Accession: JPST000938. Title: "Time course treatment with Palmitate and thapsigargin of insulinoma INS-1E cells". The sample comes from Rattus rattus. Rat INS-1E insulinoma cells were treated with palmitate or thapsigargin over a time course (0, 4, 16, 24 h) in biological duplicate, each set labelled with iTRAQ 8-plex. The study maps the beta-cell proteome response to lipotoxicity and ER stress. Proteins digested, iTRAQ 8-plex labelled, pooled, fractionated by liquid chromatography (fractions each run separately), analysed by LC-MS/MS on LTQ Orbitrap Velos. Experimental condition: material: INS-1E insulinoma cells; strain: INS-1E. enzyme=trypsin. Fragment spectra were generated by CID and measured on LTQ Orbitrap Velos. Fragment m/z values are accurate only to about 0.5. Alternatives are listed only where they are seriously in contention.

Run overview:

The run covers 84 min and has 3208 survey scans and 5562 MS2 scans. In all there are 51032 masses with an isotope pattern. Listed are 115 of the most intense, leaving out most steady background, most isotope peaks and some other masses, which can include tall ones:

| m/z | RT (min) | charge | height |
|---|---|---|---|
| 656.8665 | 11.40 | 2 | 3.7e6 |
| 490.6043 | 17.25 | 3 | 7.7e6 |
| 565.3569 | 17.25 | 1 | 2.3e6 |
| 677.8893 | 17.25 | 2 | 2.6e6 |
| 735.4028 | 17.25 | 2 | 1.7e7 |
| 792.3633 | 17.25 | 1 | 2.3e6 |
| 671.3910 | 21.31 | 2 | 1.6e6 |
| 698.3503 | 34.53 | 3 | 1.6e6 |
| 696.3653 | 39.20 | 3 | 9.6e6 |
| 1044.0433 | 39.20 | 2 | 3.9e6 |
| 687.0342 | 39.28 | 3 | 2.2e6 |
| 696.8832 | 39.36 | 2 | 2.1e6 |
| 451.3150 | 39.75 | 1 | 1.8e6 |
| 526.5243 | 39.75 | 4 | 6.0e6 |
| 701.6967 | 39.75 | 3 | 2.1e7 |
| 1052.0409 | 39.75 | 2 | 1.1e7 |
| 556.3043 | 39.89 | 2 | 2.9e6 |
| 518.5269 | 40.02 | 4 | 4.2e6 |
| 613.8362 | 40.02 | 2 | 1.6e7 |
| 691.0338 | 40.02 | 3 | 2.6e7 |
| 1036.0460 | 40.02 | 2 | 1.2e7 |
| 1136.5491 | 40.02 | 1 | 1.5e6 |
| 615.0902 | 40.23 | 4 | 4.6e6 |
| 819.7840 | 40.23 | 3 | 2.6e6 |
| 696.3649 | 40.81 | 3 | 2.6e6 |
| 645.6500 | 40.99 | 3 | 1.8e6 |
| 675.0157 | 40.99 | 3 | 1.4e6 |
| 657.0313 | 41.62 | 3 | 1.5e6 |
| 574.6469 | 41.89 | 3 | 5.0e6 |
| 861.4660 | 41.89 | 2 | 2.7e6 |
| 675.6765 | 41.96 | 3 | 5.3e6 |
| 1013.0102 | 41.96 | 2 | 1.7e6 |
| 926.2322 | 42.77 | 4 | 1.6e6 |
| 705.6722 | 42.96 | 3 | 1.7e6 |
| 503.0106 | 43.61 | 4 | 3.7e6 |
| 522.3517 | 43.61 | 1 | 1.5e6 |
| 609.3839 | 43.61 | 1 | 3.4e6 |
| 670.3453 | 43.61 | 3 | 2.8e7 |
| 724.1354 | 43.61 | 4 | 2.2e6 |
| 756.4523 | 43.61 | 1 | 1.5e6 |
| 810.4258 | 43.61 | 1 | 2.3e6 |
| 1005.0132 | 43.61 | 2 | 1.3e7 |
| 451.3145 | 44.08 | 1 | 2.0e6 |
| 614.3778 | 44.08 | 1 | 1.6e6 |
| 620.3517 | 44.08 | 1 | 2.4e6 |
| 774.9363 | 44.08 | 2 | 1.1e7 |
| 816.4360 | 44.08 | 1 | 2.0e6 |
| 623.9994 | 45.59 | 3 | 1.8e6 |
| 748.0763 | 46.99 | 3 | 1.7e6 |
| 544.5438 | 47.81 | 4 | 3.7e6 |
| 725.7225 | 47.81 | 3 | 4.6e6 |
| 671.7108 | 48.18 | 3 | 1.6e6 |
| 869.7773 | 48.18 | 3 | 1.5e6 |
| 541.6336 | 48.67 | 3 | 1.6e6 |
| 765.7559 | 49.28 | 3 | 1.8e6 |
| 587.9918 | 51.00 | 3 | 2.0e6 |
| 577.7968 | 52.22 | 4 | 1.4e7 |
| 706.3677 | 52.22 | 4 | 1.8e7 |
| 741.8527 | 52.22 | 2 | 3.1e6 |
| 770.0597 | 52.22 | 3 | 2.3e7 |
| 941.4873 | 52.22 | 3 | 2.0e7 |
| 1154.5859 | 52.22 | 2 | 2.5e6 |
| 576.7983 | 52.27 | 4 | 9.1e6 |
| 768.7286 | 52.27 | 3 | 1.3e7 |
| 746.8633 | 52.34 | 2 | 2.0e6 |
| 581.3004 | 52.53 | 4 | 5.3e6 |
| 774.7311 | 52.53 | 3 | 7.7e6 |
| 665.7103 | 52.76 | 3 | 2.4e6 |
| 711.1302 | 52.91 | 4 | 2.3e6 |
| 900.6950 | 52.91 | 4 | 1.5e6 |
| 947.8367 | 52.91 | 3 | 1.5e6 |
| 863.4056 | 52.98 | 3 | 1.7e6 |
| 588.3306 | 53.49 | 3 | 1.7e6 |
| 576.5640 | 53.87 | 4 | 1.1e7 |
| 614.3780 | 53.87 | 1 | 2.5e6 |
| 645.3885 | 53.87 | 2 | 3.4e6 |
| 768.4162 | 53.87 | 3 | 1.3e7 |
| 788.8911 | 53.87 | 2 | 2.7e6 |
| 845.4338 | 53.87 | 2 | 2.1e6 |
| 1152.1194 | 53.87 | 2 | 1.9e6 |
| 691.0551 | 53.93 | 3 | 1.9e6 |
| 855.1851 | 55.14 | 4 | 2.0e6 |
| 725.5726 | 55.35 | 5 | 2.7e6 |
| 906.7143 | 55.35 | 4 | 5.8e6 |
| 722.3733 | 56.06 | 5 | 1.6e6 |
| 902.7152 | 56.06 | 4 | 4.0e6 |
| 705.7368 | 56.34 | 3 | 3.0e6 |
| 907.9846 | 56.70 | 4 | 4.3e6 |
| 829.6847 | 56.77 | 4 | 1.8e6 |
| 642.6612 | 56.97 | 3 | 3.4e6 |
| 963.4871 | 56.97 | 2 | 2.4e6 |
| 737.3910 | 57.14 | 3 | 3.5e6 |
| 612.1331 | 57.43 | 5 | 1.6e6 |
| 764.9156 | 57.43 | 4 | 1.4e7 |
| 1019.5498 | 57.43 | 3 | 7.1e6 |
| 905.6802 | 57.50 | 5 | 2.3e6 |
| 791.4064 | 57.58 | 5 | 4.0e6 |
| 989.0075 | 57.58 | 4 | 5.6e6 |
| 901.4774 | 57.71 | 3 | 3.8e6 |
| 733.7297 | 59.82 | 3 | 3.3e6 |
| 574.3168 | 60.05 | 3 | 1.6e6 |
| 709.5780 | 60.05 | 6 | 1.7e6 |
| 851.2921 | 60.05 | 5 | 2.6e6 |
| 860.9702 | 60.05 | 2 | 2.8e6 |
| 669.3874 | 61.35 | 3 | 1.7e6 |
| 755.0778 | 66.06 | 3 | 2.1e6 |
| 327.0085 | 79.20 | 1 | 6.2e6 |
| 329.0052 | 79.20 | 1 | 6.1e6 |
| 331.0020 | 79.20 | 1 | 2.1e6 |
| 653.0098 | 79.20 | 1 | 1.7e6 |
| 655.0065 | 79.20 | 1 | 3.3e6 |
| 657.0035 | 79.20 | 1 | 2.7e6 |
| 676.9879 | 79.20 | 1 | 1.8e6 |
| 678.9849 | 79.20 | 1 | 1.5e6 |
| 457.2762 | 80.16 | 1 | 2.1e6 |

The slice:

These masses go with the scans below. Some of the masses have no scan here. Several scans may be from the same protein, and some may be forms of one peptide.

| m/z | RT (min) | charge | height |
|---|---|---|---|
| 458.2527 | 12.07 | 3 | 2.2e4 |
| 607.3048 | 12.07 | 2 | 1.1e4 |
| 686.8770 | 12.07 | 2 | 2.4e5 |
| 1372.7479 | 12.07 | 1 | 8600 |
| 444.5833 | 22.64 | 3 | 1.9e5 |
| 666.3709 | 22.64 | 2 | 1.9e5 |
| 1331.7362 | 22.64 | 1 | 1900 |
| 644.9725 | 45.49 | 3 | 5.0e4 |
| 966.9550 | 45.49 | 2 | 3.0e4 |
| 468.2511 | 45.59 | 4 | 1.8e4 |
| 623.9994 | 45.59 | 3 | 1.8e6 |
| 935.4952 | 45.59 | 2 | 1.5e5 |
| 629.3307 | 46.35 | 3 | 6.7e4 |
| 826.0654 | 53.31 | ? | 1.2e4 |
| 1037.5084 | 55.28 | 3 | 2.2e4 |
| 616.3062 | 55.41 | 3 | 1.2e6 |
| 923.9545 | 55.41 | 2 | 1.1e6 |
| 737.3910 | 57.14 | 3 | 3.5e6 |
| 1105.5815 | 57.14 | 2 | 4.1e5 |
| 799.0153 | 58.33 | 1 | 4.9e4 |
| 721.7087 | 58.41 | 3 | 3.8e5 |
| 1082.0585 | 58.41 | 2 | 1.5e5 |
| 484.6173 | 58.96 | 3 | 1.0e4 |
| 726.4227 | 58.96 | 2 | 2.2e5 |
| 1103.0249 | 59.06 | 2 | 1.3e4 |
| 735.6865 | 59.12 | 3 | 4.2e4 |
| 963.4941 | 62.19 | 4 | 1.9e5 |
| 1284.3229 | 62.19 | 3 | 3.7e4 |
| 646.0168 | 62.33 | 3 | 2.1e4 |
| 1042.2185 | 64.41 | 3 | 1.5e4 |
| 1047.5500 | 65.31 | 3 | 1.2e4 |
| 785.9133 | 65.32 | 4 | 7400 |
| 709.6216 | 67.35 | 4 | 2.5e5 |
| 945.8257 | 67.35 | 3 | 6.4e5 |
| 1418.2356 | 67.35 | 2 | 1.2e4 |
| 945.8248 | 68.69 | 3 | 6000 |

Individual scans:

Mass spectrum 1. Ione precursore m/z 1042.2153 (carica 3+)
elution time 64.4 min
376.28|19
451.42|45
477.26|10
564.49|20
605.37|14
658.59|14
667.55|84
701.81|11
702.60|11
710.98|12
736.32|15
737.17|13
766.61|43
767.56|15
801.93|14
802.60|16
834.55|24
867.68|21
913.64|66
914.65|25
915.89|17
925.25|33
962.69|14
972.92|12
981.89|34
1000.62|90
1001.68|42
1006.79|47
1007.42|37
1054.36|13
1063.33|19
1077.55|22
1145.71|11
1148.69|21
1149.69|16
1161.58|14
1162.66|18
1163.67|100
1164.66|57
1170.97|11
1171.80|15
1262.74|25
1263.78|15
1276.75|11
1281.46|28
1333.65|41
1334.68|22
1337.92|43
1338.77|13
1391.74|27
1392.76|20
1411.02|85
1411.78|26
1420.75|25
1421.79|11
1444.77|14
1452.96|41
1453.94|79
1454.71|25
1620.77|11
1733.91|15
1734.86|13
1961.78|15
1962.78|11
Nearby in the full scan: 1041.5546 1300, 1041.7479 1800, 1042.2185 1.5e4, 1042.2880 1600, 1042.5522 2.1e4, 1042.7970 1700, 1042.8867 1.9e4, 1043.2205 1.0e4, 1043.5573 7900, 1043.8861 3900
Proposed peptide: (+304.21)-ATGATQQDANASSLLDIYSFW(+15.99)LK(+304.21) [90%]
Protein: Nucleolar and coiled-body phosphoprotein 1 (Nolc1, P41777, Rattus norvegicus)
Peak identities: b1 = 376.28; y1 = 451.42; b2 = 477.26; y2 = 564.49; b4 = 605.37; b11-18(2+) = 658.59; b11(2+) = 667.55; b12(2+) = 710.98; y3 = 766.61; y3 13C = 767.56; b14-18(2+) = 801.93; b6 = 834.55; b15(2+) = 867.68; y4 = 913.64; y4 13C = 914.65; b16(2+) = 925.25; b7 = 962.69; b17(2+) = 981.89; y5 = 1000.62; y5 13C = 1001.68; b18-18(2+) = 1054.36; b18(2+) = 1063.33; b8 = 1077.55; y6-18 = 1145.71; b9 = 1148.69; b9 13C = 1149.69; y6 = 1163.67; y6 13C = 1164.66; b10 = 1262.74; b10 13C = 1263.78; y7 = 1276.75; b21(2+) = 1281.46; b11 = 1333.65; b11 13C = 1334.68; b22(2+) = 1337.92; y8 = 1391.74; y8 13C = 1392.76; b12 = 1420.75; b12 13C = 1421.79; b14 = 1620.77; b15 = 1733.91; b15 13C = 1734.86

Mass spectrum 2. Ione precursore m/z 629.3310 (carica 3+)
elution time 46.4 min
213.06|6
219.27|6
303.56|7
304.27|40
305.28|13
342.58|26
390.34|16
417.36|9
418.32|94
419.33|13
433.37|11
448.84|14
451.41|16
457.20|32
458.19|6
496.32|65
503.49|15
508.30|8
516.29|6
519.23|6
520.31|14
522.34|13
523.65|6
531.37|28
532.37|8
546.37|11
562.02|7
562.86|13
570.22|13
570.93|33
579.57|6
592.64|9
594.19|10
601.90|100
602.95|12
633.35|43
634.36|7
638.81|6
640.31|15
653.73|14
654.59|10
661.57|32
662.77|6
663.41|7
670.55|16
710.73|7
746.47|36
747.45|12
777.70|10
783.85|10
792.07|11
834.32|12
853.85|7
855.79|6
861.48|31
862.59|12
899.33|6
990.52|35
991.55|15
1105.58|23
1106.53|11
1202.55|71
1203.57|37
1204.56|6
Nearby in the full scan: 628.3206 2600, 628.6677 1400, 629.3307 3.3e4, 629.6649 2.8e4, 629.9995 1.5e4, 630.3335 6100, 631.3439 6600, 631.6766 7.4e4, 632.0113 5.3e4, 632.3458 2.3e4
Proposed peptide: (+304.21)-LIH(+15.99)PDEDISLEER [90%]
Protein: RCG33491, isoform CRA_a (Zfp207, A6HHB3, Rattus norvegicus)
Peak identities: y2 = 304.27; a1 = 390.34; b1 = 418.32; b1 13C = 419.33; y3 = 433.37; b5(2+) = 448.84; a2 = 503.49; b2 = 531.37; b2 13C = 532.37; y4 = 546.37; b7-18(2+) = 562.02; b7(2+) = 570.93; y10(2+) = 601.90; y5 = 633.35; y5 13C = 634.36; y6 = 746.47; y6 13C = 747.45; b11(2+) = 792.07; y7 = 861.48; y7 13C = 862.59; y8 = 990.52; y8 13C = 991.55; y9 = 1105.58; y9 13C = 1106.53; y10 = 1202.55; y10 13C = 1203.57

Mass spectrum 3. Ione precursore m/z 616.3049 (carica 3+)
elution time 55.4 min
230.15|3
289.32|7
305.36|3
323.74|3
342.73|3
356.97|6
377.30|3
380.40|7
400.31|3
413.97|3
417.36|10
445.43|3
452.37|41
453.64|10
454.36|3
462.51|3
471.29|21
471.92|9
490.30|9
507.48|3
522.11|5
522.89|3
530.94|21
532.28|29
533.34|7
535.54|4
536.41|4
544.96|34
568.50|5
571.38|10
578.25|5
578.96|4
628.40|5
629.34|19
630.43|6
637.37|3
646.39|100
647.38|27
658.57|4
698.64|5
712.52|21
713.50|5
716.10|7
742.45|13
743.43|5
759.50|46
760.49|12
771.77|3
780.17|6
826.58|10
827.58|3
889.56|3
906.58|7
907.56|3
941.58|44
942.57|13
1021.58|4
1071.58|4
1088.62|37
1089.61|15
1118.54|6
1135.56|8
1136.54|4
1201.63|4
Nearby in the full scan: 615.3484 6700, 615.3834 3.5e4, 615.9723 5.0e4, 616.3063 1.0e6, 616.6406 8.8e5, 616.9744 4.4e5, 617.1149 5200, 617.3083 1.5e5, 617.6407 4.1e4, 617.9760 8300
Proposed peptide: (+304.21)-M(+15.99)FLNDFLNDQNR [99%]
Protein: Hydroxymethylglutaryl-CoA synthase, cytoplasmic (Hmgcs1, P17425, Rattus norvegicus)
Peak identities: y2 = 289.32; y5(2+) = 323.74; y6(2+) = 380.40; y3-17 = 400.31; y3 = 417.36; b1 = 452.37; y7(2+) = 453.64; b5(2+) = 471.29; y4 = 532.28; y4 13C = 533.34; b6(2+) = 544.96; y9(2+) = 568.50; a2 = 571.38; y5-18 = 628.40; y5-17 = 629.34; y5-17 13C = 630.43; y5 = 646.39; y5 13C = 647.38; b8(2+) = 658.57; y11(2+) = 698.64; b3 = 712.52; b3 13C = 713.50; b9(2+) = 716.10; y6-17 = 742.45; y6-17 13C = 743.43; y6 = 759.50; y6 13C = 760.49; b10(2+) = 780.17; b4 = 826.58; b4 13C = 827.58; y7-17 = 889.56; y7 = 906.58; y7 13C = 907.56; b5 = 941.58; b5 13C = 942.57; y8 = 1021.58; b6-17 = 1071.58; b6 = 1088.62; b6 13C = 1089.61; y9 = 1135.56; y9 13C = 1136.54

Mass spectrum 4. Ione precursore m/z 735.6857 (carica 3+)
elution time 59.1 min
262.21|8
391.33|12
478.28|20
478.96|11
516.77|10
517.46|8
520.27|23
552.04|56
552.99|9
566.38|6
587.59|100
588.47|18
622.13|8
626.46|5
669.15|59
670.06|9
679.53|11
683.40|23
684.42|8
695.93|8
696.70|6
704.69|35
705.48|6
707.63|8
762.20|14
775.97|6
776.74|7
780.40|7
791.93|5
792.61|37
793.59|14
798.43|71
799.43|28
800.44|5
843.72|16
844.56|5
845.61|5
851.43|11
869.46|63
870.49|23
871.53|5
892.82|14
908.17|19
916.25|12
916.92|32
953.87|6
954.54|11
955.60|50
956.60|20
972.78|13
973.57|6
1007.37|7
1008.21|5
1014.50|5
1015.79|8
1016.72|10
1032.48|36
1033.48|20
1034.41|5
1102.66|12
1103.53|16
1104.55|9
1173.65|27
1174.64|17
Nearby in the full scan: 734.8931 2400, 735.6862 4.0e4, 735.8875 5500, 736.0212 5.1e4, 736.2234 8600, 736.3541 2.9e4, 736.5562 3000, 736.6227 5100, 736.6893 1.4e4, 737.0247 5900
Proposed peptide: (+304.21)-NM(+15.99)LLYFAYADYEESR [99%]
Protein: Cleavage stimulation factor subunit 3 (Cstf3, F1M4W7, Rattus norvegicus)
Peak identities: y2 = 262.21; y3 or a1 = 391.33; y8(2+) = 516.77; y4 = 520.27; b6(2+) or y9(2+) = 552.04; b2 = 566.38; b7(2+) = 587.59; b8(2+) = 669.15; b3 = 679.53; y5 = 683.40; y5 13C = 684.42; b9(2+) = 704.69; y11(2+) = 707.63; b10(2+) = 762.20; y6-18 = 780.40; b4 = 792.61; b4 13C = 793.59; y6 = 798.43; y6 13C = 799.43; b11(2+) = 843.72; y7-18 = 851.43; y7 = 869.46; y7 13C = 870.49; b12(2+) = 908.17; b5 = 955.60; b5 13C = 956.60; b13(2+) = 972.78; y8-18 = 1014.50; y8 = 1032.48; y8 13C = 1033.48; b6 = 1102.66; y9 = 1103.53; y9 13C = 1104.55; b7 = 1173.65; b7 13C = 1174.64

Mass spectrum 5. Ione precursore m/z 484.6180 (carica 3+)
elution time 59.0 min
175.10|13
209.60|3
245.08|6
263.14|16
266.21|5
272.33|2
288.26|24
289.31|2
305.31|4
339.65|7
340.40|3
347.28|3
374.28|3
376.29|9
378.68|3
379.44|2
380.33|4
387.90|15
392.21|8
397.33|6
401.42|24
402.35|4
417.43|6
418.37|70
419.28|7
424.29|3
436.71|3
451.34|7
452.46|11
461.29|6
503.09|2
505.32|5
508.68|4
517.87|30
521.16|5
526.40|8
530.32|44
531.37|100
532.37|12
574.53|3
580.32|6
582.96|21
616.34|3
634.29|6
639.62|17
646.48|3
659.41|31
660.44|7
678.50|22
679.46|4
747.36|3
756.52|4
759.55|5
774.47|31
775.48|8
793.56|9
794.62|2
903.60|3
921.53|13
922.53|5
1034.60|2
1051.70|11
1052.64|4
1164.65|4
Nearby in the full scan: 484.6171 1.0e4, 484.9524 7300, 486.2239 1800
Proposed peptide: (+304.21)-ILFDEELLR [99%]
Protein: Gasdermin E (Gsdme, F1MAG0, Rattus norvegicus)
Peak identities: y1 = 175.10; y2 = 288.26; y6(2+) = 387.90; b4(2+) = 397.33; y3 = 401.42; y3 13C = 402.35; b1 = 418.37; b1 13C = 419.28; y7-18(2+) = 452.46; y7(2+) = 461.29; y8(2+) = 517.87; b6(2+) = 526.40; y4 = 530.32; b2 = 531.37; b2 13C = 532.37; b7(2+) = 582.96; b8(2+) = 639.62; y5 = 659.41; b3 = 678.50; b3 13C = 679.46; y6 = 774.47; b4 = 793.56; b4 13C = 794.62; y7 = 921.53; y8 = 1034.60; b6 = 1051.70; b6 13C = 1052.64; b7 = 1164.65

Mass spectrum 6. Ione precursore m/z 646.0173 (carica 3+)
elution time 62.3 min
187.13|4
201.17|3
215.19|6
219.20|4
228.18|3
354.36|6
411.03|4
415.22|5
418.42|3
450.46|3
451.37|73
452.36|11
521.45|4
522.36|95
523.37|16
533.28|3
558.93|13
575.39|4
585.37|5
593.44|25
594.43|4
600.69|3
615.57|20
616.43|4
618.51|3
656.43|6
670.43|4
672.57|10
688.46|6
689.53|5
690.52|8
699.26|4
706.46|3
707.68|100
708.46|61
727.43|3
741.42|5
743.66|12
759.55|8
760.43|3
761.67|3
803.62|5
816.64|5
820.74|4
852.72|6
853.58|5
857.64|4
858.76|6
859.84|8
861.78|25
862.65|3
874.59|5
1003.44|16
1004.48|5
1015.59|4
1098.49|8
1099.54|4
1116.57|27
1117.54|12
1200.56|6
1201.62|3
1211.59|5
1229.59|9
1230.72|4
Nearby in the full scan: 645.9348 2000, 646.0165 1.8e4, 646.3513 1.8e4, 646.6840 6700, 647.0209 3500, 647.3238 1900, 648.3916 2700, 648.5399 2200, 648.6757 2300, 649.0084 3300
Proposed peptide: TIAEC(+57.02)LADELINAAK(+304.21) [99%]
Protein: Small ribosomal subunit protein uS7 (Rps5, F7FP79, Rattus norvegicus)
Peak identities: a2 = 187.13; b2 = 215.19; y4(2+) = 354.36; b4 = 415.22; y1 = 451.37; y1 13C = 452.36; y2 = 522.36; y2 13C = 523.37; b10(2+) = 558.93; y3 = 593.44; y3 13C = 594.43; b11(2+) = 615.57; b6-18 = 670.43; b12(2+) or y10-18(2+) = 672.57; b6 = 688.46; y4 or b13(2+) = 707.68; b7-18 = 741.42; b14(2+) = 743.66; b7 = 759.55; b7 13C = 760.43; y13(2+) = 861.78; b8 = 874.59; b9 = 1003.44; b9 13C = 1004.48; b10 = 1116.57; b10 13C = 1117.54; b11 = 1229.59

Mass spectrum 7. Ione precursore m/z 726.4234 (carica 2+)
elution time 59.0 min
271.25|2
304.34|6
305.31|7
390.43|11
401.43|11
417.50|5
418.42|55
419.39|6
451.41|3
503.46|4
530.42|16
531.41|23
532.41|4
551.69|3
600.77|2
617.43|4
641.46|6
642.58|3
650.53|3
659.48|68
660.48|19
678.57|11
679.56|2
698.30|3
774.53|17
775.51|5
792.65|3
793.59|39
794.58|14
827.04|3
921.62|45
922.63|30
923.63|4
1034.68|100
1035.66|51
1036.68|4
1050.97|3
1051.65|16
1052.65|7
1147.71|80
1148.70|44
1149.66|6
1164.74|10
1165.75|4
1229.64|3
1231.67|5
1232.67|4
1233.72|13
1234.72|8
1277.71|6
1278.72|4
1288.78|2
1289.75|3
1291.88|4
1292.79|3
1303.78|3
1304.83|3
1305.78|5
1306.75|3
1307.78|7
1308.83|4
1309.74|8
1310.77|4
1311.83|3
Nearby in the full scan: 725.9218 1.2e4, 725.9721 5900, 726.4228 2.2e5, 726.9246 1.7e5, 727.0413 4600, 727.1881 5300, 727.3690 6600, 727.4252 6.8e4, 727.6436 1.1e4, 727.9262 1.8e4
Same neutral mass as scan 5, in a different charge state and at about the same time. The peaks in common include that scan's b6, b7, y3, y4, y5, y6, y7 and y8.
Proposed peptide: (+304.21)-ILFDEELLR [99%]
Protein: Gasdermin E (Gsdme, F1MAG0, Rattus norvegicus)
Peak identities: y2-17 = 271.25; a1 = 390.43; y3 = 401.43; b1 = 418.42; b1 13C = 419.39; a2 = 503.46; y4 = 530.42; b2 = 531.41; b2 13C = 532.41; y5-18 = 641.46; y5-18 13C = 642.58; a3 = 650.53; y5 = 659.48; b3 = 678.57; b3 13C = 679.56; y6 = 774.53; b4 = 793.59; b4 13C = 794.58; y7 = 921.62; b5 = 922.63; b5 13C = 923.63; y8 = 1034.68; y8 13C = 1035.66; b6 = 1051.65; b6 13C = 1052.65; b7 = 1164.74; b7 13C = 1165.75; b8 = 1277.71; b8 13C = 1278.72

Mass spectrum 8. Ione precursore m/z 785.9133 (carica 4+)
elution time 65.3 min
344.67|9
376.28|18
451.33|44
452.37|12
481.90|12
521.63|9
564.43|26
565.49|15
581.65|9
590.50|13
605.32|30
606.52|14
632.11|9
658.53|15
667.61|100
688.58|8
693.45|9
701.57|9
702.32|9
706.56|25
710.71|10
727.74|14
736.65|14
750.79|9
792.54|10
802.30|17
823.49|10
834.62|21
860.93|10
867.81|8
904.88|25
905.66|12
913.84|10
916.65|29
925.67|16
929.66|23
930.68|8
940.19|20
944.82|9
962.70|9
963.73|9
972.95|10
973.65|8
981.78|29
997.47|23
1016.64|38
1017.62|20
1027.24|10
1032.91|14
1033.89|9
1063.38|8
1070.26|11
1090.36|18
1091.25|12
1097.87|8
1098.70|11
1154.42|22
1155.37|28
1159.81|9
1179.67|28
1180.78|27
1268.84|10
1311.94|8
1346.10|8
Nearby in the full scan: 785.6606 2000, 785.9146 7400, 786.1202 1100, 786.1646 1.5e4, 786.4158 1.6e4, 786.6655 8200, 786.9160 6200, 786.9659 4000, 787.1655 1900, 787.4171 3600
Compared with scan 1, this peptide measures about 16.00 Da heavier. Recurring here: that scan's b1, b4, b6, b7, b11(2+), b17(2+), y1 and y2. Shifted by that mass: that scan's y4 to 929.66, y5 to 1016.64, y6 to 1179.67.
Proposed peptide: (+304.21)-ATGATQQDANASSLLDIYSFW(+31.99)LK(+304.21) [85%]; else none of these [15%]
Protein: Nucleolar and coiled-body phosphoprotein 1 (Nolc1, P41777, Rattus norvegicus)
Peak identities: b1 = 376.28; y1 = 451.33; y1 13C = 452.37; y2 = 564.43; y6(2+) = 590.50; b4 = 605.32; b11-18(2+) = 658.53; b11(2+) = 667.61; b5-18 = 688.58; b5 = 706.56; b6 = 834.62; y11(2+) = 860.93; y4 = 929.66; y4 13C = 930.68; y13(2+) = 940.19; b7 = 962.70; b17(2+) = 981.78; y5 = 1016.64; y5 13C = 1017.62; y15(2+) = 1032.91; y16(2+) = 1090.36; y17(2+) = 1154.42; y6 = 1179.67; y19(2+) = 1268.84

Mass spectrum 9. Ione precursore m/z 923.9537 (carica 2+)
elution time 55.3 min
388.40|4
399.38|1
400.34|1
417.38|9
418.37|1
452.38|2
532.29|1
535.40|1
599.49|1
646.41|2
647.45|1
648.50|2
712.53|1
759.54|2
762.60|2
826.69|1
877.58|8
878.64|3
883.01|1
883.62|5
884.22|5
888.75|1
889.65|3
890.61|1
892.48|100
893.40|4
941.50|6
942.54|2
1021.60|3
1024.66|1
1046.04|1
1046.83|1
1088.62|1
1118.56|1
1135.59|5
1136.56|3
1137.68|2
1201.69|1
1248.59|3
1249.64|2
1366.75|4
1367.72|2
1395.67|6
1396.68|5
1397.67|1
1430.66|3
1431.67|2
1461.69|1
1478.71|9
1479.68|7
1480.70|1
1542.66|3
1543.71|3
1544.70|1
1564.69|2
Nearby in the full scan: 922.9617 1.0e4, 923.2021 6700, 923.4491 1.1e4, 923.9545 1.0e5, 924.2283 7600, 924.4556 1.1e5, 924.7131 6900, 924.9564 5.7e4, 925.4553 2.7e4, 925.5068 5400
Same neutral mass as scan 3, in a different charge state and at about the same time. Recurring here: scan 3's b1, b5, y3, y5, y6, y8 and y9.
Proposed peptide: (+304.21)-M(+15.99)FLNDFLNDQNR [99%]
Protein: Hydroxymethylglutaryl-CoA synthase, cytoplasmic (Hmgcs1, P17425, Rattus norvegicus)
Peak identities: y3 = 417.38; y3 13C = 418.37; b1 = 452.38; y5 = 646.41; y5 13C = 647.45; y6 = 759.54; y7-17 = 889.65; y7-17 13C = 890.61; b5 = 941.50; b5 13C = 942.54; y8 = 1021.60; y9 = 1135.59; y9 13C = 1136.56; y10 = 1248.59; y10 13C = 1249.64; y11 = 1395.67; y11 13C = 1396.68; b9 = 1430.66; b9 13C = 1431.67

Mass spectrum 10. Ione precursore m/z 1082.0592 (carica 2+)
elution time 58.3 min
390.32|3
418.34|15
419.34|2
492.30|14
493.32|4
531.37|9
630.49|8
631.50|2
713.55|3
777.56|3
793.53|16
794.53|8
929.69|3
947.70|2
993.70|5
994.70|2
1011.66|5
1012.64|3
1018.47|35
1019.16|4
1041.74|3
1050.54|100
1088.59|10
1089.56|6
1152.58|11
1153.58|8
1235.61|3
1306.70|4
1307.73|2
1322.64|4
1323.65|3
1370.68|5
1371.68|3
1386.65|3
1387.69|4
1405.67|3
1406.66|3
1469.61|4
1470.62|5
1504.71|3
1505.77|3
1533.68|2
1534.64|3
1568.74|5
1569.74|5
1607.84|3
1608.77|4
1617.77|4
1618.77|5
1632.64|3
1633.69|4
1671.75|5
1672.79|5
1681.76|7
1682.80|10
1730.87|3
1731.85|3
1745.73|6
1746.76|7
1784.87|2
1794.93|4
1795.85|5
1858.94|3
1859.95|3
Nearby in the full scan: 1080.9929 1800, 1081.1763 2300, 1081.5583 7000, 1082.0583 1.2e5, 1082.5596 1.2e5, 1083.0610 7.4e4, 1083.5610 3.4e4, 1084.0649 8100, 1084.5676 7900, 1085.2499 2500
Proposed peptide: (+304.21)-IIVM(+15.99)SFPM(+15.99)DSVDIGFR [99%]
Protein: Auxilin (Dnajc6, A0A8I6AMT9, Rattus norvegicus)
Peak identities: a1 = 390.32; b1 = 418.34; b1 13C = 419.34; y4 = 492.30; y4 13C = 493.32; b2 = 531.37; b3 = 630.49; b3 13C = 631.50; b4 = 777.56; y7 = 793.53; y7 13C = 794.53; b6-18 = 993.70; b6-18 13C = 994.70; b6 = 1011.66; b6 13C = 1012.64; y10 = 1152.58; y10 13C = 1153.58; b9 = 1370.68; b9 13C = 1371.68; y12 = 1386.65; y13 = 1533.68; y13 13C = 1534.64; b12 = 1671.75; b12 13C = 1672.79; b13 = 1784.87

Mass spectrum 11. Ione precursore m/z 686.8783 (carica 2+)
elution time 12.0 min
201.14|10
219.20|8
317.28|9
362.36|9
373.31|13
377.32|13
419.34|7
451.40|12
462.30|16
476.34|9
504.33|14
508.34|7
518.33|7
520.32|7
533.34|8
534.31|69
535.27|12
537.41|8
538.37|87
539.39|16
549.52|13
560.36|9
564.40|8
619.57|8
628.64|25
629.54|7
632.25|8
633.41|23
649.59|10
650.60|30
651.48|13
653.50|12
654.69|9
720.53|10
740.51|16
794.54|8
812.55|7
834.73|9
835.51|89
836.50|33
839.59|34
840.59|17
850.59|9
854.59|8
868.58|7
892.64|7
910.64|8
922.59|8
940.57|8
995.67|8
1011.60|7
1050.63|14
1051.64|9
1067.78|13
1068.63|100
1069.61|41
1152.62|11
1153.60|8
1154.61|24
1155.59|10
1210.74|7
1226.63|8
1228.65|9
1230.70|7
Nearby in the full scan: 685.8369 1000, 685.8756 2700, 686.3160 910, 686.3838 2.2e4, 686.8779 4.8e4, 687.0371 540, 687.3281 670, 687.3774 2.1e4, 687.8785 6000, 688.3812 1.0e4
Proposed peptide: (+304.21)-GGDVSDSK(+304.21) [99%]
Protein: Nuclear factor NF-kappa-B p100 subunit (Nfkb2, A0A8I6G6F3, Rattus norvegicus)
Peak identities: b1 = 362.36; b2 = 419.34; y1 = 451.40; b3 = 534.31; b3 13C = 535.27; y2 = 538.37; y2 13C = 539.39; b4 = 633.41; y3 = 653.50; b5 = 720.53; y4 = 740.51; b6 = 835.51; b6 13C = 836.50; y5 = 839.59; y5 13C = 840.59; b7 = 922.59; y7 = 1011.60

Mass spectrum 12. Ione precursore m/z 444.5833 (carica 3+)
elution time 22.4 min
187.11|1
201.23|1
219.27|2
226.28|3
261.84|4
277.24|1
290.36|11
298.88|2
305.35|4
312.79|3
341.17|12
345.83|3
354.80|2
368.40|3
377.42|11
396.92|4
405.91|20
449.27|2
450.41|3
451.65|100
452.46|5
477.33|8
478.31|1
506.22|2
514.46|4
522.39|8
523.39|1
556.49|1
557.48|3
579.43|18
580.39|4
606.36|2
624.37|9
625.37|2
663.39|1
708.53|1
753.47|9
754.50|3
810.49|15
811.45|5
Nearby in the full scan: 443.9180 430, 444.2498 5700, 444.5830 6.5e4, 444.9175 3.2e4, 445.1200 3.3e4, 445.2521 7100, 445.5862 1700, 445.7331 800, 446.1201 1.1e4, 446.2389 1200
Proposed peptide: (+304.21)-N(+0.98)GFEGAK(+304.21) [95%]
Protein: Pirin (Pir, Q5M827, Rattus norvegicus)
Peak identities: y1(2+) = 226.28; y2(2+) = 261.84; y3(2+) = 290.36; y4-18(2+) = 345.83; y4(2+) = 354.80; b4-18(2+) = 368.40; b4(2+) = 377.42; b5-18(2+) = 396.92; b5(2+) = 405.91; a2 = 449.27; b2 = 477.33; b2 13C = 478.31; y2 = 522.39; y2 13C = 523.39; y3 = 579.43; y3 13C = 580.39; b3 = 624.37; b3 13C = 625.37; y4 = 708.53; b4 = 753.47; b4 13C = 754.50; b5 = 810.49; b5 13C = 811.45

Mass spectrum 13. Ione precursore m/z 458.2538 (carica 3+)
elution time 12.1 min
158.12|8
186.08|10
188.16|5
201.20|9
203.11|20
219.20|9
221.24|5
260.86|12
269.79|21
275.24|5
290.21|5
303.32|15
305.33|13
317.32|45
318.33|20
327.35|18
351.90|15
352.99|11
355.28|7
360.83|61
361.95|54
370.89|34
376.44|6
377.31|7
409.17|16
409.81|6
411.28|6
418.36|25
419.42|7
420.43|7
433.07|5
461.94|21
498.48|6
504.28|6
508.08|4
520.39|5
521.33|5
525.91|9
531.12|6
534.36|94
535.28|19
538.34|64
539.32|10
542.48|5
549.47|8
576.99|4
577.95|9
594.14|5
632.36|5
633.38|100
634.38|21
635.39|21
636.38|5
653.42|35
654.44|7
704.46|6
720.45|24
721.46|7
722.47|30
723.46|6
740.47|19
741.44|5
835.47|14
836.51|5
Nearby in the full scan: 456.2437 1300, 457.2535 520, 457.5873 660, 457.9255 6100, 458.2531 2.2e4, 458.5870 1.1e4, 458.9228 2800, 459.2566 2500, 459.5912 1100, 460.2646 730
The same neutral mass as scan 11, at another charge and at about the same time. Recurring here: scan 11's b3, b4, b5, b6, y2, y3 and y4.
Proposed peptide: (+304.21)-GGDVSDSK(+304.21) [99%]
Protein: Nuclear factor NF-kappa-B p100 subunit (Nfkb2, A0A8I6G6F3, Rattus norvegicus)
Peak identities: y2(2+) = 269.79; b4(2+) = 317.32; y3(2+) = 327.35; b5-18(2+) = 351.90; b5(2+) = 360.83; y4(2+) = 370.89; b6(2+) = 418.36; b7(2+) = 461.94; y2-18 = 520.39; b3 = 534.36; b3 13C = 535.28; y2 = 538.34; y2 13C = 539.32; b4 = 633.38; b4 13C = 634.38; y3-18 = 635.39; y3 = 653.42; y3 13C = 654.44; b5 = 720.45; b5 13C = 721.46; y4 = 740.47; y4 13C = 741.44; b6 = 835.47; b6 13C = 836.51

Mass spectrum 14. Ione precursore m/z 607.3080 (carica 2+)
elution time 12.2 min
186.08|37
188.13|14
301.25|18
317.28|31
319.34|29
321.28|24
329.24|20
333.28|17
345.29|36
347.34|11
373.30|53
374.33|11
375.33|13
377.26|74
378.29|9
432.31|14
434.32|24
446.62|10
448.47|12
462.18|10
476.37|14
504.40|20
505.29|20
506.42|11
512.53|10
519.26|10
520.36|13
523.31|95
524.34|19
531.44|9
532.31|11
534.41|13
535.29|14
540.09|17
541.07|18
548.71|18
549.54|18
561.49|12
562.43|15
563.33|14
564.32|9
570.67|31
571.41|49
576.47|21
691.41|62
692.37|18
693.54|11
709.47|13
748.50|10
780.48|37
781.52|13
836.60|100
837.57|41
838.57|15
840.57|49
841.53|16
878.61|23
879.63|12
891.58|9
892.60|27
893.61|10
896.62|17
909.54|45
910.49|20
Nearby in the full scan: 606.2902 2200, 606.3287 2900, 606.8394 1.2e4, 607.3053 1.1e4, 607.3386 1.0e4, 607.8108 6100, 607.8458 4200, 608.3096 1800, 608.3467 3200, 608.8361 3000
Proposed peptide: (+304.21)-EAADGYQR [98%]
Protein: Stress-induced-phosphoprotein 1 (Stip1, O35814, Rattus norvegicus)
Peak identities: b1 = 434.32; y4 = 523.31; y4 13C = 524.34; b3 = 576.47; b4 = 691.41; y6 = 709.47; b5 = 748.50; y7 = 780.48; y7 13C = 781.52

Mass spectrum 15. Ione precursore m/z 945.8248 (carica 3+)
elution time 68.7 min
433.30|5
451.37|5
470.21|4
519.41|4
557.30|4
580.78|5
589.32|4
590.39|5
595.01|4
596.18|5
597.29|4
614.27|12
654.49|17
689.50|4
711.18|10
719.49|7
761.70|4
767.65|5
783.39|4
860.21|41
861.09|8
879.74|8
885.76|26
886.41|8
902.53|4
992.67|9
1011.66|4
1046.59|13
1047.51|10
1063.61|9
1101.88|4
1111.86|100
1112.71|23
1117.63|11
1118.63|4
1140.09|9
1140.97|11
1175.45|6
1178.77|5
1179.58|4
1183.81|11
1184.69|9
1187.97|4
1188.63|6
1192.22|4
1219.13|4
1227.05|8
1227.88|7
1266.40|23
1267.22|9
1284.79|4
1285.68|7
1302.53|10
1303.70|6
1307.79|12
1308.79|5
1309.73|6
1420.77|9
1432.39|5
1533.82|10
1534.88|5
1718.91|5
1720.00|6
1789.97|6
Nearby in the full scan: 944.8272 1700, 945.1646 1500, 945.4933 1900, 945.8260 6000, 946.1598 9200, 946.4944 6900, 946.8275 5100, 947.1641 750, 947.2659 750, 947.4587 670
Proposed peptide: (+304.21)-TIAEC(+57.02)LADELINAAK(+304.21)GSSNSY [99%]
Protein: Small ribosomal subunit protein uS7 (Rps5, F7FP79, Rattus norvegicus)
Peak identities: y4 = 470.21; b2 = 519.41; y5 = 557.30; b3 = 590.39; y9(2+) = 595.01; y6-18 = 596.18; y6 = 614.27; b9(2+) = 654.49; b10(2+) = 711.18; b4 = 719.49; b11(2+) = 767.65; b13(2+) = 860.21; b6 = 992.67; y7 = 1046.59; y7 13C = 1047.51; b7 = 1063.61; b15(2+) = 1111.86; y8 = 1117.63; y8 13C = 1118.63; b16(2+) = 1140.09; b8 = 1178.77; b8 13C = 1179.58; b17(2+) = 1183.81; y9 = 1188.63; y10-17 = 1285.68; b9 = 1307.79; b9 13C = 1308.79; b10 = 1420.77; b11 = 1533.82; b11 13C = 1534.88; b13 = 1718.91; b13 13C = 1720.00; b14 = 1789.97

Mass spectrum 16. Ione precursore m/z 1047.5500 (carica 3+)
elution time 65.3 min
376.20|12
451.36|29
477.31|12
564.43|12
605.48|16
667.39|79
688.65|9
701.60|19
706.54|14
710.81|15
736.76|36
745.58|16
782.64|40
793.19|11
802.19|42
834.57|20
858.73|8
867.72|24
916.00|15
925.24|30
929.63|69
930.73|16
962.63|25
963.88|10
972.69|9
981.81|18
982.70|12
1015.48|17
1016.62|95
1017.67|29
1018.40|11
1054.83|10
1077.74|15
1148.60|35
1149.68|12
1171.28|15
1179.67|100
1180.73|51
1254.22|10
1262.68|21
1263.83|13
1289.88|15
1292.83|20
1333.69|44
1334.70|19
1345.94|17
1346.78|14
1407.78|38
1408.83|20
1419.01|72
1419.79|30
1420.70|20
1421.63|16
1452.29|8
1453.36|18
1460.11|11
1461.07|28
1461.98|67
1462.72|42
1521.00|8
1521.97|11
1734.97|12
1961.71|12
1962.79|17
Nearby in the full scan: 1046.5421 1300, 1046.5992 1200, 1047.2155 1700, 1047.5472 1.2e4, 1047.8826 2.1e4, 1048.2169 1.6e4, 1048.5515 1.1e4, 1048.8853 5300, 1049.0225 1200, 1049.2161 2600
The same neutral mass as scan 8, at another charge and at about the same time. Shared peaks include scan 8's b7, b11(2+), b17(2+), y1, y2, y4, y5 and y6.
Proposed peptide: (+304.21)-ATGATQQDANASSLLDIYSFW(+31.99)LK(+304.21) [90%]
Protein: Nucleolar and coiled-body phosphoprotein 1 (Nolc1, P41777, Rattus norvegicus)
Peak identities: b1 = 376.20; y1 = 451.36; b2 = 477.31; y2 = 564.43; b4 = 605.48; b11(2+) = 667.39; b5 = 706.54; b12(2+) = 710.81; b13-18(2+) = 745.58; y3 = 782.64; b14-18(2+) = 802.19; b6 = 834.57; b15-18(2+) = 858.73; b15(2+) = 867.72; b16-18(2+) = 916.00; b16(2+) = 925.24; y4 = 929.63; y4 13C = 930.73; b7 = 962.63; b17-18(2+) = 972.69; b17(2+) = 981.81; y5 = 1016.62; y5 13C = 1017.67; b8 = 1077.74; b9 = 1148.60; b9 13C = 1149.68; b20-18(2+) = 1171.28; y6 = 1179.67; y6 13C = 1180.73; b10 = 1262.68; b10 13C = 1263.83; y7 = 1292.83; b11 = 1333.69; b11 13C = 1334.70; b22(2+) = 1345.94; y8 = 1407.78; y8 13C = 1408.83; y9 = 1521.00

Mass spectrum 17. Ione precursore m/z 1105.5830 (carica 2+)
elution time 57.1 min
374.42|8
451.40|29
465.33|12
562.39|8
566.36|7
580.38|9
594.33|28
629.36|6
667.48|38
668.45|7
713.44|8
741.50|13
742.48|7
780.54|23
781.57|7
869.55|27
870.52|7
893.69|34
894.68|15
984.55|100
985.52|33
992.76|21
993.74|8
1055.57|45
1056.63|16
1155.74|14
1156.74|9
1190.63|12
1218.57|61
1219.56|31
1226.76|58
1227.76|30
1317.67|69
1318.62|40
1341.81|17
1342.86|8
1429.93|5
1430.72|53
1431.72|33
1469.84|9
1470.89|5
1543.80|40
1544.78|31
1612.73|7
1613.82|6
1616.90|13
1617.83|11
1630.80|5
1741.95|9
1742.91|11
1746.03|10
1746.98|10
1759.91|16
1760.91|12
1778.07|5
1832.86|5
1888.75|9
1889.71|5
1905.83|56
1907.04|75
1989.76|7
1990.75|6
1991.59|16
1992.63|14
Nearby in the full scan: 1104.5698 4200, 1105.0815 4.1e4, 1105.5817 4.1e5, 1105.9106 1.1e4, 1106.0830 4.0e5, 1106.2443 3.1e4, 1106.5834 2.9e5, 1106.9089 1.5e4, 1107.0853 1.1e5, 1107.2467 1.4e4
Proposed peptide: (+304.21)-C(+57.02)EFQDAYVLLSEK(+304.21) [99%]
Protein: 60 kDa heat shock protein, mitochondrial (Hspd1, P63039, Rattus norvegicus)
Peak identities: y1 = 451.40; b1 = 465.33; y2-18 = 562.39; a2 = 566.36; y2 = 580.38; b2 = 594.33; y3 = 667.48; y3 13C = 668.45; a3 = 713.44; b3 = 741.50; b3 13C = 742.48; y4 = 780.54; y4 13C = 781.57; b4 = 869.55; b4 13C = 870.52; y5 = 893.69; y5 13C = 894.68; b5 = 984.55; b5 13C = 985.52; y6 = 992.76; y6 13C = 993.74; b6 = 1055.57; b6 13C = 1056.63; y7 = 1155.74; y7 13C = 1156.74; a7 = 1190.63; b7 = 1218.57; b7 13C = 1219.56; y8 = 1226.76; y8 13C = 1227.76; b8 = 1317.67; b8 13C = 1318.62; y9 = 1341.81; y9 13C = 1342.86; b9 = 1430.72; b9 13C = 1431.72; y10 = 1469.84; y10 13C = 1470.89; b10 = 1543.80; b10 13C = 1544.78; b11-18 = 1612.73; y11 = 1616.90; y11 13C = 1617.83; b11 = 1630.80; b12-18 = 1741.95; b12-17 = 1742.91; y12 = 1746.03; y12 13C = 1746.98; b12 = 1759.91; b12 13C = 1760.91

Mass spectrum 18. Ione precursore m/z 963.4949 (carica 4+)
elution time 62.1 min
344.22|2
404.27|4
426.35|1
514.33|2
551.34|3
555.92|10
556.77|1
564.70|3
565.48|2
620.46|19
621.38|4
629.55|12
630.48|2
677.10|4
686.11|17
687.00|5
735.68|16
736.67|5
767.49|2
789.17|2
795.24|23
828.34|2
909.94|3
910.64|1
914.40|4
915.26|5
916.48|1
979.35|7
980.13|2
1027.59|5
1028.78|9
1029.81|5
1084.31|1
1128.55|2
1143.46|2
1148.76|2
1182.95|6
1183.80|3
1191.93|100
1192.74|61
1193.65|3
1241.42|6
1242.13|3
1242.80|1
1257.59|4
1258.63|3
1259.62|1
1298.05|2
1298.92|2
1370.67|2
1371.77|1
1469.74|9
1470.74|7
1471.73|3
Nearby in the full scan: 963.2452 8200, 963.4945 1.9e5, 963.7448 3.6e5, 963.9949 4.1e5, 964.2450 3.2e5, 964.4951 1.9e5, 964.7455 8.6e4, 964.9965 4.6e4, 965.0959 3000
Proposed peptide: (+304.21)-VM(+15.99)SEM(+15.99)LTELVPTQVEPADLELLQELNRTC(+57.02)R [90%]
Protein: Target of myb1 homolog (Chicken), isoform CRA_a (Tom1, A6JY95, Rattus norvegicus)
Peak identities: b1 = 404.27; b2 = 551.34; b7-18(2+) = 555.92; b3-18 or b8-18(2+) = 620.46; b8(2+) = 629.55; y17(3+) or b9(2+) = 686.11; b10(2+) = 735.68; b4 = 767.49; b5 = 914.40; b6 = 1027.59; y17(2+) = 1028.78; b7 = 1128.55; y20(2+) = 1191.93; y21(2+) = 1241.42; b8 = 1257.59; b8 13C = 1258.63; b9 = 1370.67; b9 13C = 1371.77; b10 = 1469.74; b10 13C = 1470.74

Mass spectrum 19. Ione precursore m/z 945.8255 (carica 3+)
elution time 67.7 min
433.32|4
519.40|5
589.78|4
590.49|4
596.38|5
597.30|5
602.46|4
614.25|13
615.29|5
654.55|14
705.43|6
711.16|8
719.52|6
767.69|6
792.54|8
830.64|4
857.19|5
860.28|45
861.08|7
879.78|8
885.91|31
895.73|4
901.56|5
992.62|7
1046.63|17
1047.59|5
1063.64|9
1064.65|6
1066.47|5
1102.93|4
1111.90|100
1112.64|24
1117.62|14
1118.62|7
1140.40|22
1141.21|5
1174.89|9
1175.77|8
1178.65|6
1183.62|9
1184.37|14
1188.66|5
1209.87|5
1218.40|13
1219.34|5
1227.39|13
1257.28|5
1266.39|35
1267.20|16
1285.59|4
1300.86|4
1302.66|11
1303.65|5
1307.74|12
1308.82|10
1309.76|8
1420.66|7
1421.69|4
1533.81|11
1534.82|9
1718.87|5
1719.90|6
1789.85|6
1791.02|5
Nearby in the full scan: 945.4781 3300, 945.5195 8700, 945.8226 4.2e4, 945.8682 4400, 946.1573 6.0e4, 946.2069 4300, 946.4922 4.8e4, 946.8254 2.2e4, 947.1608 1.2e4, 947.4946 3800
The same precursor as scan 15. Shared peaks include scan 15's b14, b15(2+), b16(2+), b17(2+), y6, y7, y8 and y9.
Proposed peptide: (+304.21)-TIAEC(+57.02)LADELINAAK(+304.21)GSSNSY [99%]
Protein: Small ribosomal subunit protein uS7 (Rps5, F7FP79, Rattus norvegicus)
Peak identities: b2 = 519.40; b3 = 590.49; y6-17 = 597.30; y6 = 614.25; y6 13C = 615.29; b9(2+) = 654.55; b10(2+) = 711.16; b4 = 719.52; b11(2+) = 767.69; b13(2+) = 860.28; b14(2+) = 895.73; b6 = 992.62; y7 = 1046.63; y7 13C = 1047.59; b7 = 1063.64; b7 13C = 1064.65; b15(2+) = 1111.90; y8 = 1117.62; y8 13C = 1118.62; b16(2+) = 1140.40; b17-18(2+) = 1174.89; b8 = 1178.65; b17(2+) = 1183.62; y9 = 1188.66; b18-18(2+) = 1218.40; b18(2+) = 1227.39; y10 = 1302.66; y10 13C = 1303.65; b9 = 1307.74; b9 13C = 1308.82; b10 = 1420.66; b10 13C = 1421.69; b11 = 1533.81; b11 13C = 1534.82; b13 = 1718.87; b13 13C = 1719.90; b14 = 1789.85; b14 13C = 1791.02

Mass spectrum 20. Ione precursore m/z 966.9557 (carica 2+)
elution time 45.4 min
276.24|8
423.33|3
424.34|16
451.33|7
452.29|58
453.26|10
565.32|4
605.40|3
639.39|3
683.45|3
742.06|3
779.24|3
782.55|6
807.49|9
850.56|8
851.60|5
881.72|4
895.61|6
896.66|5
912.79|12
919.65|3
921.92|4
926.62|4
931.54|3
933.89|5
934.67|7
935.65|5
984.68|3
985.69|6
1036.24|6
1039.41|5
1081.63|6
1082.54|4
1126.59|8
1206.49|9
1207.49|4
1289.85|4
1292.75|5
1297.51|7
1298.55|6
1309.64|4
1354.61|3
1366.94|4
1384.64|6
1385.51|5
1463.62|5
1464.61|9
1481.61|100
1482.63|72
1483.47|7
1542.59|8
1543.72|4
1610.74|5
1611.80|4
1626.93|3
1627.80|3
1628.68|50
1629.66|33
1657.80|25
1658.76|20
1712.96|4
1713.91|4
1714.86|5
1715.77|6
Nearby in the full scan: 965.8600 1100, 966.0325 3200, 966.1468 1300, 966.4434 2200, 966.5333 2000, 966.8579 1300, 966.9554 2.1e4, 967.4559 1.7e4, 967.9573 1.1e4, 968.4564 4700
Proposed peptide: (+304.21)-FPSGNYPSC(+57.02)LDDTR [99%]
Protein: Glutathione S-transferase LANCL1 (Lancl1, Q9QX69, Rattus norvegicus)
Peak identities: y2 = 276.24; a1 = 424.34; b1 = 452.29; b1 13C = 453.26; y6 = 779.24; b5 = 807.49; y9 = 1126.59; y12 = 1384.64; y12 13C = 1385.51; y13-18 = 1463.62; y13-17 = 1464.61; y13 = 1481.61; y13 13C = 1482.63; b11 = 1542.59; b11 13C = 1543.72; b12 = 1657.80; b12 13C = 1658.76

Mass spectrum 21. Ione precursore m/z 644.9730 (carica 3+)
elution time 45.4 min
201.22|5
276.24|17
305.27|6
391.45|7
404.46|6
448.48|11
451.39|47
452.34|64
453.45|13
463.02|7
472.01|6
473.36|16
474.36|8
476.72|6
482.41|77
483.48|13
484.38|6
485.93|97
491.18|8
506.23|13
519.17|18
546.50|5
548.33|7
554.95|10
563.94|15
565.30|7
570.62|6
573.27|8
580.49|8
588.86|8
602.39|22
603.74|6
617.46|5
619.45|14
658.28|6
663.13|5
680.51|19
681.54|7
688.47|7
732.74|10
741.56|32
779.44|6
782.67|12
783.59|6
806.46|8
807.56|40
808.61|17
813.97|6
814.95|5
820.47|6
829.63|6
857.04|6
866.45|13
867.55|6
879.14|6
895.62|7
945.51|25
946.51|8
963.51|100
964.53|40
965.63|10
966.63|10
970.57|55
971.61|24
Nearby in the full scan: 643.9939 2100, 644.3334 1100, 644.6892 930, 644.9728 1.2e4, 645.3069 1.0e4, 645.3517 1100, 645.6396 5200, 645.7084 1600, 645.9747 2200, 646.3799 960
Same neutral mass as scan 20, at another charge and at about the same time. Recurring here: that scan's b1, b5, y2 and y6.
Proposed peptide: (+304.21)-FPSGNYPSC(+57.02)LDDTR [99%]
Protein: Glutathione S-transferase LANCL1 (Lancl1, Q9QX69, Rattus norvegicus)
Peak identities: y2 = 276.24; b1 = 452.34; b1 13C = 453.45; y8-18(2+) = 473.36; y8(2+) = 482.41; b6(2+) = 485.93; y4 = 506.23; y9-18(2+) = 554.95; y9(2+) = 563.94; y5-17 = 602.39; y5 = 619.45; y13(2+) = 741.56; y6 = 779.44; b5 = 807.56; b5 13C = 808.61; b12-18(2+) = 820.47; b12(2+) = 829.63; y7 = 866.45; y7 13C = 867.55; y8-18 = 945.51; y8 = 963.51; y8 13C = 964.53; b6 = 970.57; b6 13C = 971.61

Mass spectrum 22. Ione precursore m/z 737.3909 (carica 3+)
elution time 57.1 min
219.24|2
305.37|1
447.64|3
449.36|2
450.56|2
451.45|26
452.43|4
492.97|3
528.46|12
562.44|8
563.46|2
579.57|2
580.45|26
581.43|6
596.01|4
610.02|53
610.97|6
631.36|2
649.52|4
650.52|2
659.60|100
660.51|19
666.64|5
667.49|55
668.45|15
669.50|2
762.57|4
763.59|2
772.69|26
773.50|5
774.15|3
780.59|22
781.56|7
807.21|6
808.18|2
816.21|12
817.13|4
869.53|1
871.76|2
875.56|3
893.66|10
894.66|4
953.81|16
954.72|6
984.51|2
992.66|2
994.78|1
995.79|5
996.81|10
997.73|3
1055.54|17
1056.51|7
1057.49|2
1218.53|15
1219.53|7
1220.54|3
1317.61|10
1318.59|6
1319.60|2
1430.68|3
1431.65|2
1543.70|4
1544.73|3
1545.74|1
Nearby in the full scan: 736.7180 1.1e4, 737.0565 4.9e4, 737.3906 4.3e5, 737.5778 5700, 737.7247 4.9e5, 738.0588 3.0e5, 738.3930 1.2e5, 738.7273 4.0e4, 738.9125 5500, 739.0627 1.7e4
The same neutral mass as scan 17, at another charge and at about the same time. The peaks in common include that scan's b8, b9, y1, y2, y3, y4, y5 and y6.
Proposed peptide: (+304.21)-C(+57.02)EFQDAYVLLSEK(+304.21) [99%]
Protein: 60 kDa heat shock protein, mitochondrial (Hspd1, P63039, Rattus norvegicus)
Peak identities: y1 = 451.45; y1 13C = 452.43; b6(2+) = 528.46; y2-18 = 562.44; y2 = 580.45; y2 13C = 581.43; b7(2+) = 610.02; y3-18 = 649.52; y3-18 13C = 650.52; b8(2+) = 659.60; y3 = 667.49; y3 13C = 668.45; y4-18 = 762.57; y4-18 13C = 763.59; b10(2+) = 772.69; y4 = 780.59; y4 13C = 781.56; b11(2+) = 816.21; b4 = 869.53; y5-18 = 875.56; y5 = 893.66; y5 13C = 894.66; b5 = 984.51; y6 = 992.66; b6 = 1055.54; b6 13C = 1056.51; b7 = 1218.53; b7 13C = 1219.53; b8 = 1317.61; b8 13C = 1318.59; b9 = 1430.68; b9 13C = 1431.65

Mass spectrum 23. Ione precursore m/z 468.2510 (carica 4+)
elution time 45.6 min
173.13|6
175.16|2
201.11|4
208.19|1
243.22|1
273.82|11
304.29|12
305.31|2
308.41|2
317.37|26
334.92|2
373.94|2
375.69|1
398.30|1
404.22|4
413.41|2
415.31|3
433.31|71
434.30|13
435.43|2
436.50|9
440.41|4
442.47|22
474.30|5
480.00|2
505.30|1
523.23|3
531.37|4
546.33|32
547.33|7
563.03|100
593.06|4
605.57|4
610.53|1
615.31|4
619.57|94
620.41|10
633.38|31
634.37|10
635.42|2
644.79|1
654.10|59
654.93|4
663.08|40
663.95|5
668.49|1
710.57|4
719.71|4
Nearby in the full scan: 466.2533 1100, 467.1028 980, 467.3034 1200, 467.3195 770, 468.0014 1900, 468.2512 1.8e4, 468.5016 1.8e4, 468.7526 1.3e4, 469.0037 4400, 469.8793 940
Compared with scan 2, this peptide measures about 16.00 Da lighter. Recurring here: that scan's b2, y2, y3, y4 and y5. Moved by the same mass, divided by the ion's charge: that scan's b7(2+) to 563.03.
Proposed peptide: (+304.21)-LIHPDEDISLEER [99%]
Protein: RCG33491, isoform CRA_a (Zfp207, A6HHB3, Rattus norvegicus)
Peak identities: y4(2+) = 273.82; y2 = 304.29; y5(2+) = 317.37; y3-18 = 415.31; y3 = 433.31; y3 13C = 434.30; b2 = 531.37; y4 = 546.33; y4 13C = 547.33; b7(2+) = 563.03; y5-18 = 615.31; b8(2+) = 619.57; y5 = 633.38; y5 13C = 634.37; b9-18(2+) = 654.10; b9(2+) = 663.08; b10(2+) = 719.71

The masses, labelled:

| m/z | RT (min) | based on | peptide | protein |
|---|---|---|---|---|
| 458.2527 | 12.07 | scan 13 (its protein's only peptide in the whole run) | (+304.21)-GGDVSDSK(+304.21) | Nfkb2 (rests on one peptide) |
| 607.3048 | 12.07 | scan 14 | (+304.21)-EAADGYQR | Stip1 |
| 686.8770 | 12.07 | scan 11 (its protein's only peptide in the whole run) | (+304.21)-GGDVSDSK(+304.21) | Nfkb2 (rests on one peptide) |
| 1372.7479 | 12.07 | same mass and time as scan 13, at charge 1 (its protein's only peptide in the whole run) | (+304.21)-GGDVSDSK(+304.21) | Nfkb2 (rests on one peptide) |
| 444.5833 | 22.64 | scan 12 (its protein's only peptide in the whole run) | (+304.21)-N(+0.98)GFEGAK(+304.21) | Pir (rests on one peptide) |
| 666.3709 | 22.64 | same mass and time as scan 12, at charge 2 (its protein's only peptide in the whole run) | (+304.21)-N(+0.98)GFEGAK(+304.21) | Pir (rests on one peptide) |
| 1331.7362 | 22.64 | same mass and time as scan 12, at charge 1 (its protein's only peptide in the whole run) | (+304.21)-N(+0.98)GFEGAK(+304.21) | Pir (rests on one peptide) |
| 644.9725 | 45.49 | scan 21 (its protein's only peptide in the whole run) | (+304.21)-FPSGNYPSC(+57.02)LDDTR | Lancl1 (rests on one peptide) |
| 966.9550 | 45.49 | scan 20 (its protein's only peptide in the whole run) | (+304.21)-FPSGNYPSC(+57.02)LDDTR | Lancl1 (rests on one peptide) |
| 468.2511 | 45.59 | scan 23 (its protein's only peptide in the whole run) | (+304.21)-LIHPDEDISLEER | Zfp207 (rests on one peptide) |
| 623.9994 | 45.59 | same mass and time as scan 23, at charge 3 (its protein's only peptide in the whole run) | (+304.21)-LIHPDEDISLEER | Zfp207 (rests on one peptide) |
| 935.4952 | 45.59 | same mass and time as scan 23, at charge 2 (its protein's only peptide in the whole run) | (+304.21)-LIHPDEDISLEER | Zfp207 (rests on one peptide) |
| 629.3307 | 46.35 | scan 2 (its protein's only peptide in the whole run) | (+304.21)-LIH(+15.99)PDEDISLEER | Zfp207 (rests on one peptide) |
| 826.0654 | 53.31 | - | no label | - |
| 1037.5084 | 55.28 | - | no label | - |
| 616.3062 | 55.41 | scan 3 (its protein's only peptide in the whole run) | (+304.21)-M(+15.99)FLNDFLNDQNR | Hmgcs1 (rests on one peptide) |
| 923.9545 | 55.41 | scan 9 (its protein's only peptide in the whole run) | (+304.21)-M(+15.99)FLNDFLNDQNR | Hmgcs1 (rests on one peptide) |
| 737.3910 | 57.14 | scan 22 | (+304.21)-C(+57.02)EFQDAYVLLSEK(+304.21) | Hspd1 |
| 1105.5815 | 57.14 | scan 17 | (+304.21)-C(+57.02)EFQDAYVLLSEK(+304.21) | Hspd1 |
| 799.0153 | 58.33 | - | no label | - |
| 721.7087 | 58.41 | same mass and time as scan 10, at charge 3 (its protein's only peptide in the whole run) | (+304.21)-IIVM(+15.99)SFPM(+15.99)DSVDIGFR | Dnajc6 (rests on one peptide) |
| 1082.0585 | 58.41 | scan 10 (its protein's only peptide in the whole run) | (+304.21)-IIVM(+15.99)SFPM(+15.99)DSVDIGFR | Dnajc6 (rests on one peptide) |
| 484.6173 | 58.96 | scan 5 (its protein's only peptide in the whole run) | (+304.21)-ILFDEELLR | Gsdme (rests on one peptide) |
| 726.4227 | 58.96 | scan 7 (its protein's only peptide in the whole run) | (+304.21)-ILFDEELLR | Gsdme (rests on one peptide) |
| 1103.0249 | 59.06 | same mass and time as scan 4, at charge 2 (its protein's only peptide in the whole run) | (+304.21)-NM(+15.99)LLYFAYADYEESR | Cstf3 (rests on one peptide) |
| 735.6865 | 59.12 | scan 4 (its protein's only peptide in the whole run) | (+304.21)-NM(+15.99)LLYFAYADYEESR | Cstf3 (rests on one peptide) |
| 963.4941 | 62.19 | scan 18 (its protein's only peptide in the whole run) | (+304.21)-VM(+15.99)SEM(+15.99)LTELVPTQVEPADLELLQELNRTC(+57.02)R | Tom1 (rests on one peptide) |
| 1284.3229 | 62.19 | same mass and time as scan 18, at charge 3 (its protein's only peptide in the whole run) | (+304.21)-VM(+15.99)SEM(+15.99)LTELVPTQVEPADLELLQELNRTC(+57.02)R | Tom1 (rests on one peptide) |
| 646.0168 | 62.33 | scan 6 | TIAEC(+57.02)LADELINAAK(+304.21) | Rps5 |
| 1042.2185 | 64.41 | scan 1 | (+304.21)-ATGATQQDANASSLLDIYSFW(+15.99)LK(+304.21) | Nolc1 |
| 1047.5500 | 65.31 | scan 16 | (+304.21)-ATGATQQDANASSLLDIYSFW(+31.99)LK(+304.21) | Nolc1 |
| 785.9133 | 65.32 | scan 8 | (+304.21)-ATGATQQDANASSLLDIYSFW(+31.99)LK(+304.21) | Nolc1 |
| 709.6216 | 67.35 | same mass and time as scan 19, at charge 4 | (+304.21)-TIAEC(+57.02)LADELINAAK(+304.21)GSSNSY | Rps5 |
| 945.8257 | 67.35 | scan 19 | (+304.21)-TIAEC(+57.02)LADELINAAK(+304.21)GSSNSY | Rps5 |
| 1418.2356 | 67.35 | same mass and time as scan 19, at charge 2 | (+304.21)-TIAEC(+57.02)LADELINAAK(+304.21)GSSNSY | Rps5 |
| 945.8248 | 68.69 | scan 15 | (+304.21)-TIAEC(+57.02)LADELINAAK(+304.21)GSSNSY | Rps5 |

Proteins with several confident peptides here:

- Scans 6, 15 and 19: 2 peptides of Small ribosomal subunit protein uS7 (Rps5, F7FP79, Rattus norvegicus). These scans cover residues 168-188 of its 204 residues.